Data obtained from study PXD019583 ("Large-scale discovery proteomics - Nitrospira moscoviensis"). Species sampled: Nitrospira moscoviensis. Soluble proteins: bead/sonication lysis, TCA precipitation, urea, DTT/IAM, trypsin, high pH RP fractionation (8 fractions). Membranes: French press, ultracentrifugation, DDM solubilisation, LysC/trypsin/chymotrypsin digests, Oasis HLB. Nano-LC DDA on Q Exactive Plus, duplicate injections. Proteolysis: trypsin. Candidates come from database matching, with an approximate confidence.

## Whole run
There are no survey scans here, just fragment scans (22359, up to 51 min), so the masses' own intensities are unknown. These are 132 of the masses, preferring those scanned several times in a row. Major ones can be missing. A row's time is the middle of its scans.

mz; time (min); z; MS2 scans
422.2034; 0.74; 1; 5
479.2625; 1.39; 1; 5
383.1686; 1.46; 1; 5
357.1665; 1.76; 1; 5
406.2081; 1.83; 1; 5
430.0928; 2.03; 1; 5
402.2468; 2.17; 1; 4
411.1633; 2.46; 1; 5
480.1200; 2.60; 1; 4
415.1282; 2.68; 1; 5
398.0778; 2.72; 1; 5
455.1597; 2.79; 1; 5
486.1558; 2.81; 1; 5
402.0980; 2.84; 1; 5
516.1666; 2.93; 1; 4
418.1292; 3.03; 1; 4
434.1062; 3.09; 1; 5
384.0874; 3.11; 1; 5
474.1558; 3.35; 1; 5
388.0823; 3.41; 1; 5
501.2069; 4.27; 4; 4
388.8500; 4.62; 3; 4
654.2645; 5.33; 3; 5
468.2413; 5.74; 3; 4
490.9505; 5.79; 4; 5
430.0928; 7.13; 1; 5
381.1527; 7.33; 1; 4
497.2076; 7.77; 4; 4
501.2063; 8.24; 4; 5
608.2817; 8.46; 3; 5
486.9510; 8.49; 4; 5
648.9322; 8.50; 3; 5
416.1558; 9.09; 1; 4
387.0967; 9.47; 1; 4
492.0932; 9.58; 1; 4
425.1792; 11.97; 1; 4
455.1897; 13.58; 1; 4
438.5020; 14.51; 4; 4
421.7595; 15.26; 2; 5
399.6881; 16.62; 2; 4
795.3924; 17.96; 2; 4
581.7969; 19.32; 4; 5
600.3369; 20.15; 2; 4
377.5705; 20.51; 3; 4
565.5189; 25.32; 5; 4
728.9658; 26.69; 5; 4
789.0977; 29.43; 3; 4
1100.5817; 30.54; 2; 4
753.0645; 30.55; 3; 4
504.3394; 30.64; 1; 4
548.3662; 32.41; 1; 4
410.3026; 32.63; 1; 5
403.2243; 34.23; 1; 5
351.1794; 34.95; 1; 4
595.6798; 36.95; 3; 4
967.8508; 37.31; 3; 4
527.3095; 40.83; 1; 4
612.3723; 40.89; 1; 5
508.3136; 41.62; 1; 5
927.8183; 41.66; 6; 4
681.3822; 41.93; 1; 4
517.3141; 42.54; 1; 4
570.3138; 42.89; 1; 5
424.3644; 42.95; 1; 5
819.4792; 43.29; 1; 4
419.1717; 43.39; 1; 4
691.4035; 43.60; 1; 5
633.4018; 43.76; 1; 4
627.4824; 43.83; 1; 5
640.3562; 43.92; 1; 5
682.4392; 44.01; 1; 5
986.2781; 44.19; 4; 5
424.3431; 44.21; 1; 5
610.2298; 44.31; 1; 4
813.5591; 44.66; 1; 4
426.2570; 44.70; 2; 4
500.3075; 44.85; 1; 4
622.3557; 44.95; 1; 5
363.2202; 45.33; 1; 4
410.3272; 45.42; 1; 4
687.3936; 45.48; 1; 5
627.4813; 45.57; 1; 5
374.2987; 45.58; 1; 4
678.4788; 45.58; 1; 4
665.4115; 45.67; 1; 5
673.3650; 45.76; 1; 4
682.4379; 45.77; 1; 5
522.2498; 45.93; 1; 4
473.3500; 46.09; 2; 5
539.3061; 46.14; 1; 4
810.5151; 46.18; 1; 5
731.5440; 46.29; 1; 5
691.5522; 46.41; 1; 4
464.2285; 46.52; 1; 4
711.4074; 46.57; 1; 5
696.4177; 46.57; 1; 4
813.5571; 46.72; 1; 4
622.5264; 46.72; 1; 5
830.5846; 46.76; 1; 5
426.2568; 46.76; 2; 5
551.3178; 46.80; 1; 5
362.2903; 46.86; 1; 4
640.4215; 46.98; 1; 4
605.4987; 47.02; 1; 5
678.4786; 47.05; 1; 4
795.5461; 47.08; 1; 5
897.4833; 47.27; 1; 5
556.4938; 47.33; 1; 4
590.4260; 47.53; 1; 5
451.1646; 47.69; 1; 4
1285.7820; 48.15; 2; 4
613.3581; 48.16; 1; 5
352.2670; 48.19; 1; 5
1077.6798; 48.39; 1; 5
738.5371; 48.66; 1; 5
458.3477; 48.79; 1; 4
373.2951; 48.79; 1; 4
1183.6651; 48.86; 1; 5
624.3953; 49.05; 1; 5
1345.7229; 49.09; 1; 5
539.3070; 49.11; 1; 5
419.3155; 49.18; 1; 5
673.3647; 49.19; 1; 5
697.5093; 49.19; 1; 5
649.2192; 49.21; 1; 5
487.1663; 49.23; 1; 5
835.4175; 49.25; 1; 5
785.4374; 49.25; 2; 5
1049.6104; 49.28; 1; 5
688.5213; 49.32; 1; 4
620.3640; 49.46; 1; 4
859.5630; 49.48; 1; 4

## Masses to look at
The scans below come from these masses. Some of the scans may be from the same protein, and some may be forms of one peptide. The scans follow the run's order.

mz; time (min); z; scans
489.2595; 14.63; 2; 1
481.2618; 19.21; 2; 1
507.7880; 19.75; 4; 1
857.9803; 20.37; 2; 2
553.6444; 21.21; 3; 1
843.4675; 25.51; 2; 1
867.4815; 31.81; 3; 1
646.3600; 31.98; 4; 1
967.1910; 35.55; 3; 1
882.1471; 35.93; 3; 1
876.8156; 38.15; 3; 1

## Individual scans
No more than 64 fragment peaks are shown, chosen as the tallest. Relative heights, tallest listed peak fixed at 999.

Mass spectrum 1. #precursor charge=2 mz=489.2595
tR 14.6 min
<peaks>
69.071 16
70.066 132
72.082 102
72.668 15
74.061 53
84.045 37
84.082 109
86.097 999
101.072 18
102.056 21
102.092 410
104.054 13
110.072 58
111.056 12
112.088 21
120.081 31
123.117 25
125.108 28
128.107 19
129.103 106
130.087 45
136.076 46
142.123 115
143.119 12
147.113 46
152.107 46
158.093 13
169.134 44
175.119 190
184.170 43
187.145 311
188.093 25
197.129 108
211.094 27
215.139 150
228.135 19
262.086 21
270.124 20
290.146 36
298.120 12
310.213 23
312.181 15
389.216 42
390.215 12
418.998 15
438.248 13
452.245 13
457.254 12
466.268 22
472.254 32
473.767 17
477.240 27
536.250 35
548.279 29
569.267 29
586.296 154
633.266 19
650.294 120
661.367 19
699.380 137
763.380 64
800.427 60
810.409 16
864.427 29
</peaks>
Peaks accounted for:
| m/z | ion |
|---|---|
| 175.119 | y1 |
| 290.146 | y2 |
| 389.216 | y3 |
| 536.250 | y4 |
| 650.294 | y5 |
| 763.380 | y6 |
| 864.427 | y7 |
| 215.139 | b2 |
| 158.093 | y1-NH3 |
| 472.254 | y4-CH4SO |
| 586.296 | y5-CH4SO |
| 633.266 | y5-NH3 |
| 699.380 | y6-CH4SO |
| 800.427 | y7-CH4SO |
| 197.129 | b2-H2O |
| 310.213 | b3-H2O |
| 187.145 | a2 |
| 228.135 | internal IN |
| 262.086 | internal NM[Oxidation] |
| 72.082 | Imm-V |
| 74.061 | Imm-T |
| 86.097 | Imm-L/I |
| 104.054 | Imm-M |
| 112.088 | Imm-R-NH3 |
Potential peptides: {"LTINM[Oxidation]VDR": 0.99}
Source protein: OmpA-like domain-containing protein (NITMOv2_2507, A0A0K2GD97)

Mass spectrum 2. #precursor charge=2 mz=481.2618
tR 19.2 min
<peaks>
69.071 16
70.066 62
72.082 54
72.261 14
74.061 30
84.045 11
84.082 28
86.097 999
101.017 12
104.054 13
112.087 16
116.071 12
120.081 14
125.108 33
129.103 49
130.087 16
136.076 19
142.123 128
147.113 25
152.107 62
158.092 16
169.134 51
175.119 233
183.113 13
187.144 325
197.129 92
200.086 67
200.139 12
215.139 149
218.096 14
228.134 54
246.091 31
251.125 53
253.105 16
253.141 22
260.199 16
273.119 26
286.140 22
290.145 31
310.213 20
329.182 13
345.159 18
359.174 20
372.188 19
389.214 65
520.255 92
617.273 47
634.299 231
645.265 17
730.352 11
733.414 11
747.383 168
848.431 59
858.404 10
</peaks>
Compared with scan 1, this peptide measures about 16.00 Da lighter. Recurring here: that scan's b2, y1, y2 and y3. Shifted by that mass: that scan's y4 to 520.255, y5 to 634.299, y6 to 747.383, y7 to 848.431.
Peaks accounted for:
| m/z | ion |
|---|---|
| 175.119 | y1 |
| 290.145 | y2 |
| 389.214 | y3 |
| 520.255 | y4 |
| 634.299 | y5 |
| 747.383 | y6 |
| 848.431 | y7 |
| 215.139 | b2 |
| 158.092 | y1-NH3 |
| 273.119 | y2-NH3 |
| 372.188 | y3-NH3 |
| 617.273 | y5-NH3 |
| 730.352 | y6-NH3 |
| 197.129 | b2-H2O |
| 310.213 | b3-H2O |
| 187.144 | a2 |
| 200.139 | internal IN-CO |
| 218.096 | internal NM-CO |
| 228.134 | internal IN |
| 246.091 | internal NM |
| 329.182 | internal TIN |
| 345.159 | internal NMV |
| 359.174 | internal INM |
| 72.082 | Imm-V |
| 74.061 | Imm-T |
| 86.097 | Imm-L/I |
| 104.054 | Imm-M |
| 112.087 | Imm-R-NH3 |
Potential peptides: {"LTINMVDR": 0.99}
Source protein: OmpA-like domain-containing protein (NITMOv2_2507, A0A0K2GD97)

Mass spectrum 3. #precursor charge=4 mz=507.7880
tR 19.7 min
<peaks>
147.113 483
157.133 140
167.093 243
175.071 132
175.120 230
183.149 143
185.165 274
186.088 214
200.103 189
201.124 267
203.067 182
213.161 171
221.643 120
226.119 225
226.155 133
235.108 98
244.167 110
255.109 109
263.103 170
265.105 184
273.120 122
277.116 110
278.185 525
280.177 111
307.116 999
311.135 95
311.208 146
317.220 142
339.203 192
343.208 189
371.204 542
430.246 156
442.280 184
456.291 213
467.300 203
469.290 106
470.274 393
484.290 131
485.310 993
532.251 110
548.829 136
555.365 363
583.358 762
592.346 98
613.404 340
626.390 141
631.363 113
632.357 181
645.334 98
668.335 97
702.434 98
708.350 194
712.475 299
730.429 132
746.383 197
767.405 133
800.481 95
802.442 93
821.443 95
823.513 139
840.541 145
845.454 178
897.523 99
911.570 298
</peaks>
Peaks accounted for:
| m/z | ion |
|---|---|
| 147.113 | y1 |
| 317.220 | y3 |
| 485.310 | y5 |
| 613.404 | y6 |
| 712.475 | y7 |
| 840.541 | y8 |
| 911.570 | y9 |
| 456.291 | y9²⁺ |
| 548.829 | y11²⁺ |
| 592.346 | y12²⁺ |
| 371.204 | b3 |
| 470.274 | b4 |
| 583.358 | b5 |
| 730.429 | b6 |
| 845.454 | b7 |
| 823.513 | y8-NH3 |
| 343.208 | a3 |
| 442.280 | a4 |
| 555.365 | a5 |
| 702.434 | a6 |
| 226.119 | internal PAG |
| 255.109 | internal SGQ-H2O |
| 273.120 | internal SGQ |
| 339.203 | internal PAGL |
| 484.290 | internal DRVL |
Potential peptides: {"VDRVLFDSGQAQVKPAGLK": 0.99}
Source protein: OmpA-like domain-containing protein (NITMOv2_2507, A0A0K2GD97)

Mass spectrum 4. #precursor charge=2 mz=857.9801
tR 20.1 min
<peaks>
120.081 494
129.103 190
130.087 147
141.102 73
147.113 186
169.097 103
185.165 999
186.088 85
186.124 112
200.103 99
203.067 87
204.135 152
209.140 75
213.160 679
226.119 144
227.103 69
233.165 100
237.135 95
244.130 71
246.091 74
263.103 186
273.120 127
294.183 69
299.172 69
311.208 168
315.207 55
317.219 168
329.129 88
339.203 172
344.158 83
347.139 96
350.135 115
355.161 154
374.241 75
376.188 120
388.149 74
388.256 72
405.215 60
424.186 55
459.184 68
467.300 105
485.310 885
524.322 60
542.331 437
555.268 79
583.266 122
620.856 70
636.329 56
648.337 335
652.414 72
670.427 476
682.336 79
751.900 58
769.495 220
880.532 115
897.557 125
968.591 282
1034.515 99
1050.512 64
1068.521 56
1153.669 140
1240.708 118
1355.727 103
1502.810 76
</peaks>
Compared with scan 3, this peptide measures about 313.18 Da lighter. Recurring here: that scan's y1, y3 and y5.
Peaks accounted for:
| m/z | ion |
|---|---|
| 147.113 | y1 |
| 317.219 | y3 |
| 388.256 | y4 |
| 485.310 | y5 |
| 670.427 | y6 |
| 769.495 | y7 |
| 897.557 | y8 |
| 968.591 | y9 |
| 1153.669 | y11 |
| 1240.708 | y12 |
| 620.856 | y12²⁺ |
| 1355.727 | y13 |
| 1502.810 | y14 |
| 751.900 | y14²⁺ |
| 213.160 | b2 |
| 129.103 | y1-H2O |
| 130.087 | y1-NH3 |
| 880.532 | y8-NH3 |
| 185.165 | a2 |
| 141.102 | internal PA-CO |
| 169.097 | internal PA |
| 186.088 | internal GQ |
| 200.103 | internal QA |
| 203.067 | internal DS |
| 226.119 | internal PAG |
| 263.103 | internal FD |
| 273.120 | internal SGQ |
| 299.172 | internal AQV |
| 339.203 | internal PAGL |
| 344.158 | internal SGQA |
| 350.135 | internal FDS |
| 376.188 | internal LFD |
| 388.149 | internal DSGQ |
| 120.081 | Imm-F |
Potential peptides: {"VLFDSGQAQVK[Carbamidomethyl]PAGLK": 0.70}
Source protein: OmpA-like domain-containing protein (NITMOv2_2507, A0A0K2GD97), if the peptide is right

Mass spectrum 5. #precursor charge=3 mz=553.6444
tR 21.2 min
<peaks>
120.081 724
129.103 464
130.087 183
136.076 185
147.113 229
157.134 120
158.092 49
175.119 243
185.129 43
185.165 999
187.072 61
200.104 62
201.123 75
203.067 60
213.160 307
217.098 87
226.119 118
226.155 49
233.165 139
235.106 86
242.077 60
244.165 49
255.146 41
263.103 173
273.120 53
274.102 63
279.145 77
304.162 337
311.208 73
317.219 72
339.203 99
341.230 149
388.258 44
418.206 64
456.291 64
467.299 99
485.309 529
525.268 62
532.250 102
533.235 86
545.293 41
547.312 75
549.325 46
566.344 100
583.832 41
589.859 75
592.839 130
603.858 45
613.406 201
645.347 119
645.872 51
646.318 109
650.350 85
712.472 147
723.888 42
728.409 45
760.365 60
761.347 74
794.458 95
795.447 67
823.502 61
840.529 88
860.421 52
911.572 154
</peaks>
Against scan 3, this peptide measures about 369.21 Da lighter. Recurring here: scan 3's y1, y3, y5, y6, y7, y8, y9 and y9²⁺.
Peaks accounted for:
| m/z | ion |
|---|---|
| 147.113 | y1 |
| 317.219 | y3 |
| 388.258 | y4 |
| 485.309 | y5 |
| 613.406 | y6 |
| 712.472 | y7 |
| 840.529 | y8 |
| 911.572 | y9 |
| 456.291 | y9²⁺ |
| 549.325 | y11²⁺ |
| 592.839 | y12²⁺ |
| 650.350 | y13²⁺ |
| 723.888 | y14²⁺ |
| 213.160 | b2 |
| 129.103 | y1-H2O |
| 130.087 | y1-NH3 |
| 823.502 | y8-NH3 |
| 583.832 | y12-H2O²⁺ |
| 185.165 | a2 |
| 187.072 | internal GQ[Deamidated] |
| 200.104 | internal AQ |
| 203.067 | internal DS |
| 226.119 | internal PAG |
| 226.155 | internal KP |
| 263.103 | internal FD |
| 274.102 | internal SGQ[Deamidated] |
| 339.203 | internal PAGL |
| 120.081 | Imm-F |
Potential peptides: {"VLFDSGQ[Deamidated]AQVKPAGLK": 0.95}
Source protein: OmpA-like domain-containing protein (NITMOv2_2507, A0A0K2GD97)

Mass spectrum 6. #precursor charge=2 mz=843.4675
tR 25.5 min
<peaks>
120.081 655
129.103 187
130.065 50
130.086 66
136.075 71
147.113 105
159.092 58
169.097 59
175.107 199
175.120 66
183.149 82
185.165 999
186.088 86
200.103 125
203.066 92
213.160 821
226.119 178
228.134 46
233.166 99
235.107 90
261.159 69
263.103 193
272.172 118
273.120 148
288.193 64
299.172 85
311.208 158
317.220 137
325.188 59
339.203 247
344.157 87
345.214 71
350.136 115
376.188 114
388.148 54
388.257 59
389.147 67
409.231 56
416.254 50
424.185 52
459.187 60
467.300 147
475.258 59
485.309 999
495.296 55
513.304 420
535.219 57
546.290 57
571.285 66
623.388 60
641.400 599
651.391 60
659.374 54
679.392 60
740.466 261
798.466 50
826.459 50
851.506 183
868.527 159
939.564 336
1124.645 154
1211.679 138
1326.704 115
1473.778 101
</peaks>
Against scan 5, this peptide measures about 27.01 Da heavier. Shared peaks include scan 5's b2, y1, y3, y4 and y5.
Peaks accounted for:
| m/z | ion |
|---|---|
| 147.113 | y1 |
| 317.220 | y3 |
| 388.257 | y4 |
| 485.309 | y5 |
| 641.400 | y6 |
| 740.466 | y7 |
| 868.527 | y8 |
| 939.564 | y9 |
| 1124.645 | y11 |
| 1211.679 | y12 |
| 1326.704 | y13 |
| 1473.778 | y14 |
| 213.160 | b2 |
| 475.258 | b4 |
| 129.103 | y1-H2O |
| 130.086 | y1-NH3 |
| 851.506 | y8-NH3 |
| 185.165 | a2 |
| 169.097 | internal PA |
| 186.088 | internal GQ |
| 200.103 | internal QA |
| 203.066 | internal DS |
| 226.119 | internal PAG |
| 228.134 | internal QV |
| 233.166 | internal LF-CO |
| 235.107 | internal FD-CO |
| 261.159 | internal LF |
| 263.103 | internal FD |
| 273.120 | internal SGQ |
| 299.172 | internal AQV |
| 325.188 | internal K[Formyl]PA |
| 339.203 | internal PAGL |
| 344.157 | internal SGQA |
| 350.136 | internal FDS |
| 376.188 | internal LFD |
| 388.148 | internal DSGQ |
| 120.081 | Imm-F |
Potential peptides: {"VLFDSGQAQVK[Formyl]PAGLK": 0.90}
Source protein: OmpA-like domain-containing protein (NITMOv2_2507, A0A0K2GD97)

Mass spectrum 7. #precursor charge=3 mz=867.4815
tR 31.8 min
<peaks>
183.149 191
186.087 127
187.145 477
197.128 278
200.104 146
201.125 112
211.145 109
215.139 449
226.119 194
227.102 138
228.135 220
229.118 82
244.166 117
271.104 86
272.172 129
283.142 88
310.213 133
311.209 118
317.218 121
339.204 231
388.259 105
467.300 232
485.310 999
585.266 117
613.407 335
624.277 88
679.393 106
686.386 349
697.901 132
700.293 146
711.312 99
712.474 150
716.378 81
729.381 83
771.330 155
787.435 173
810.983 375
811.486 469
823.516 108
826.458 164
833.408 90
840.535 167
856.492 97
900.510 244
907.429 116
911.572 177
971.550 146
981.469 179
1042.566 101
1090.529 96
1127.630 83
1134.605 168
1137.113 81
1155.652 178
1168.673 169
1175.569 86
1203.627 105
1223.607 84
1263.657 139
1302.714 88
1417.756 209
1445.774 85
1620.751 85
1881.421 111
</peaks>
Relative to scan 3, this peptide measures about 572.30 Da heavier. Shared peaks include scan 3's y3, y5, y6, y7, y8 and y9. Shifted by that mass: that scan's b4 to 1042.566 (b9 here), b5 to 1155.652 (b10 here), b6 to 1302.714 (b11 here), b7 to 1417.756 (b12 here).
Peaks accounted for:
| m/z | ion |
|---|---|
| 317.218 | y3 |
| 388.259 | y4 |
| 485.310 | y5 |
| 613.407 | y6 |
| 712.474 | y7 |
| 840.535 | y8 |
| 911.572 | y9 |
| 1445.774 | y14 |
| 1137.113 | y21²⁺ |
| 215.139 | b2 |
| 1042.566 | b9 |
| 1155.652 | b10 |
| 1302.714 | b11 |
| 1417.756 | b12 |
| 823.516 | y8-NH3 |
| 197.128 | b2-H2O |
| 310.213 | b3-H2O |
| 187.145 | a2 |
| 226.119 | internal PAG |
| 339.204 | internal PAGL |
Potential peptides: {"LTINMVDRVLFDSGQAQVKPAGLK": 0.99}
Source protein: OmpA-like domain-containing protein (NITMOv2_2507, A0A0K2GD97)

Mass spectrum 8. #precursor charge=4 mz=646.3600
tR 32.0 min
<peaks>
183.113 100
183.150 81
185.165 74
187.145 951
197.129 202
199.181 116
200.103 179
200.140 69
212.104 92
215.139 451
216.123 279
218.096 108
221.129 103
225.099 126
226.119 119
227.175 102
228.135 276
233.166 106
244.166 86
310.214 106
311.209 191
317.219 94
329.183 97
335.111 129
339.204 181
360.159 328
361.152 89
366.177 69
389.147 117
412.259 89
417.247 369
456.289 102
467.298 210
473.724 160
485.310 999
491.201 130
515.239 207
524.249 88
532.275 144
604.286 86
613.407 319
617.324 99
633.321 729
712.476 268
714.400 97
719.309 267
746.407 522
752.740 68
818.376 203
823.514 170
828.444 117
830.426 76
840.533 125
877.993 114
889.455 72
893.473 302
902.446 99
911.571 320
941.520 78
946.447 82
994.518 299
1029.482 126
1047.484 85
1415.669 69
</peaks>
Peaks accounted for:
| m/z | ion |
|---|---|
| 317.219 | y3 |
| 485.310 | y5 |
| 613.407 | y6 |
| 712.476 | y7 |
| 840.533 | y8 |
| 911.571 | y9 |
| 456.289 | y9²⁺ |
| 215.139 | b2 |
| 823.514 | y8-NH3 |
| 412.259 | y8-NH3²⁺ |
| 197.129 | b2-H2O |
| 310.214 | b3-H2O |
| 187.145 | a2 |
| 226.119 | internal PAG |
| 329.183 | internal TIN |
| 339.204 | internal PAGL |
| 389.147 | internal FD[Dehydrated]SG |
Potential peptides: {"LTINMVDRVLFD[Dehydrated]SGQAQVKPAGLK": 0.25, "LTINMVD[Dehydrated]RVLFDSGQAQVKPAGLK": 0.10}
Source protein: OmpA-like domain-containing protein (NITMOv2_2507, A0A0K2GD97), if the peptide is right

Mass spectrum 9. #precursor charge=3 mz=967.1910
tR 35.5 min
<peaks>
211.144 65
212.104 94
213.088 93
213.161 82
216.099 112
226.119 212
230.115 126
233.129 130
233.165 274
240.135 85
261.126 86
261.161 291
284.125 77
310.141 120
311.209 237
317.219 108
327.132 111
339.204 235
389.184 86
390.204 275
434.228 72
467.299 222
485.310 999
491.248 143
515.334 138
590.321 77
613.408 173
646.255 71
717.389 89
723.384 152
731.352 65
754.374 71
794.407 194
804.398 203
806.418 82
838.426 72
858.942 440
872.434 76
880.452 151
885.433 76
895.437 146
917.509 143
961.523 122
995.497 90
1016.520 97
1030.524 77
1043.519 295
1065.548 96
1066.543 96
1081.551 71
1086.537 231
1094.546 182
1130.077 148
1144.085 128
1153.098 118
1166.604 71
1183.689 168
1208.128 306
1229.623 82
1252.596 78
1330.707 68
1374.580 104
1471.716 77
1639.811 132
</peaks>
Peaks accounted for: no ion series assigned
Potential peptides: none found

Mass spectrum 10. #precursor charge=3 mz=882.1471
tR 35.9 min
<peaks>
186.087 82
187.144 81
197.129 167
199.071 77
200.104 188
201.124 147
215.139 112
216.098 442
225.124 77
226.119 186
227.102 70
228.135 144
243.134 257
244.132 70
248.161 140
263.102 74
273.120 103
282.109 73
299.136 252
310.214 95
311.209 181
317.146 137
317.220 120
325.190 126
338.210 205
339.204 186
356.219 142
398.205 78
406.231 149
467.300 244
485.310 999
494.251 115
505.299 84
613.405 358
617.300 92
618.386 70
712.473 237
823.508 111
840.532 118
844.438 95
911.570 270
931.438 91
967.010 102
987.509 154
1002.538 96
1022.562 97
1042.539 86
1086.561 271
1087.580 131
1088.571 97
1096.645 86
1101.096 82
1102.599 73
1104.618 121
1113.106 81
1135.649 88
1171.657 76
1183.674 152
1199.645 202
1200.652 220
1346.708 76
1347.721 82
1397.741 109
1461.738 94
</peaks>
Against scan 7, the neutral mass is about 44.00 Da heavier. Recurring here: that scan's y3, y5, y6, y7, y8 and y9. Moved by the same mass: scan 7's b9 to 1086.561, b10 to 1199.645, b11 to 1346.708, b12 to 1461.738.
Peaks accounted for:
| m/z | ion |
|---|---|
| 317.220 | y3 |
| 485.310 | y5 |
| 613.405 | y6 |
| 712.473 | y7 |
| 840.532 | y8 |
| 911.570 | y9 |
| 1096.645 | y11 |
| 1183.674 | y12 |
| 243.134 | b2 |
| 356.219 | b3 |
| 617.300 | b5 |
| 494.251 | b8²⁺ |
| 1086.561 | b9 |
| 1199.645 | b10 |
| 1346.708 | b11 |
| 1461.738 | b12 |
| 823.508 | y8-NH3 |
| 225.124 | b2-H2O |
| 338.210 | b3-H2O |
| 1022.562 | b9-CH4SO |
| 1135.649 | b10-CH4SO |
| 1397.741 | b12-CH4SO |
| 215.139 | a2 |
| 1171.657 | a10 |
| 186.087 | internal GQ |
| 200.104 | internal QA |
| 226.119 | internal PAG |
| 228.135 | internal IN |
| 263.102 | internal FD |
| 273.120 | internal SGQ |
| 339.204 | internal PAGL |
| 1200.652 | b10 isotope |
| 1347.721 | b11 isotope |
Potential peptides: {"[Formyl]-LTINM[Oxidation]VDRVLFDSGQAQVKPAGLK": 0.85}
Source protein: OmpA-like domain-containing protein (NITMOv2_2507, A0A0K2GD97)

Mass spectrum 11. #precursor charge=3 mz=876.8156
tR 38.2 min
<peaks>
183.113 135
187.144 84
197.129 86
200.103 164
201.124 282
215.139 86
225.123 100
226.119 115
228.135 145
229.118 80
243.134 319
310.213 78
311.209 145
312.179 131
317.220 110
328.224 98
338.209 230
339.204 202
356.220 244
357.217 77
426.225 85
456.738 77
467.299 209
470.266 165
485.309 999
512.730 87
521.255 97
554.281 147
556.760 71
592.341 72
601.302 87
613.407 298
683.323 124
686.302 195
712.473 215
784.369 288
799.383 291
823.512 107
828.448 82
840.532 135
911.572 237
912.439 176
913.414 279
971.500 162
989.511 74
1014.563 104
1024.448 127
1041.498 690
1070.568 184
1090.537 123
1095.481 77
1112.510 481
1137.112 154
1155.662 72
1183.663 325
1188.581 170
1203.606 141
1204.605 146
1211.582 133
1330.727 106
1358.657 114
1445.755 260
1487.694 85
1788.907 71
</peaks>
Relative to scan 10, the neutral mass is about 15.99 Da lighter. Shared peaks include scan 10's b2, b3, y3, y5, y6, y7, y8 and y9. Moved by the same mass: scan 10's b5 to 601.302, b9 to 1070.568, b10 to 1183.663, b11 to 1330.727, b12 to 1445.755.
Peaks accounted for:
| m/z | ion |
|---|---|
| 317.220 | y3 |
| 485.309 | y5 |
| 613.407 | y6 |
| 712.473 | y7 |
| 840.532 | y8 |
| 911.572 | y9 |
| 592.341 | y12²⁺ |
| 1014.563 | y19²⁺ |
| 1137.112 | y21²⁺ |
| 243.134 | b2 |
| 356.220 | b3 |
| 470.266 | b4 |
| 601.302 | b5 |
| 971.500 | b8 |
| 1070.568 | b9 |
| 1183.663 | b10 |
| 1330.727 | b11 |
| 1445.755 | b12 |
| 1788.907 | b16 |
| 823.512 | y8-NH3 |
| 225.123 | b2-H2O |
| 338.209 | b3-H2O |
| 215.139 | a2 |
| 328.224 | a3 |
| 1155.662 | a10 |
| 200.103 | internal QA |
| 226.119 | internal PAG |
| 228.135 | internal IN |
| 339.204 | internal PAGL |
Potential peptides: {"[Formyl]-LTINMVDRVLFDSGQAQVKPAGLK": 0.85}
Source protein: OmpA-like domain-containing protein (NITMOv2_2507, A0A0K2GD97)

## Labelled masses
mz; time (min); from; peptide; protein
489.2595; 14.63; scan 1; LTINM[Oxidation]VDR; OmpA-like domain-containing protein (A0A0K2GD97)
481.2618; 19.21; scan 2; LTINMVDR; OmpA-like domain-containing protein (A0A0K2GD97)
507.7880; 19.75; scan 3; VDRVLFDSGQAQVKPAGLK; OmpA-like domain-containing protein (A0A0K2GD97)
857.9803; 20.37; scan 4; VLFDSGQAQVK[Carbamidomethyl]PAGLK (uncertain); OmpA-like domain-containing protein (A0A0K2GD97), if the peptide is right
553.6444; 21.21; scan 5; VLFDSGQ[Deamidated]AQVKPAGLK; OmpA-like domain-containing protein (A0A0K2GD97)
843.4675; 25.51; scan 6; VLFDSGQAQVK[Formyl]PAGLK; OmpA-like domain-containing protein (A0A0K2GD97)
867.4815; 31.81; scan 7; LTINMVDRVLFDSGQAQVKPAGLK; OmpA-like domain-containing protein (A0A0K2GD97)
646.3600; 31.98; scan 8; LTINMVDRVLFD[Dehydrated]SGQAQVKPAGLK (only a guess); OmpA-like domain-containing protein (A0A0K2GD97), if the peptide is right
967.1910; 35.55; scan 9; unknown; -
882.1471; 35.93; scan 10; [Formyl]-LTINM[Oxidation]VDRVLFDSGQAQVKPAGLK; OmpA-like domain-containing protein (A0A0K2GD97)
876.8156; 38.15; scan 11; [Formyl]-LTINMVDRVLFDSGQAQVKPAGLK; OmpA-like domain-containing protein (A0A0K2GD97)

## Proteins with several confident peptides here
- Scans 1, 2, 3, 5, 6, 7, 10 and 11: 4 peptides of OmpA-like domain-containing protein (NITMOv2_2507, A0A0K2GD97). These scans cover residues 382-405 of its 513 residues. Scans 4 and 8 may belong here too.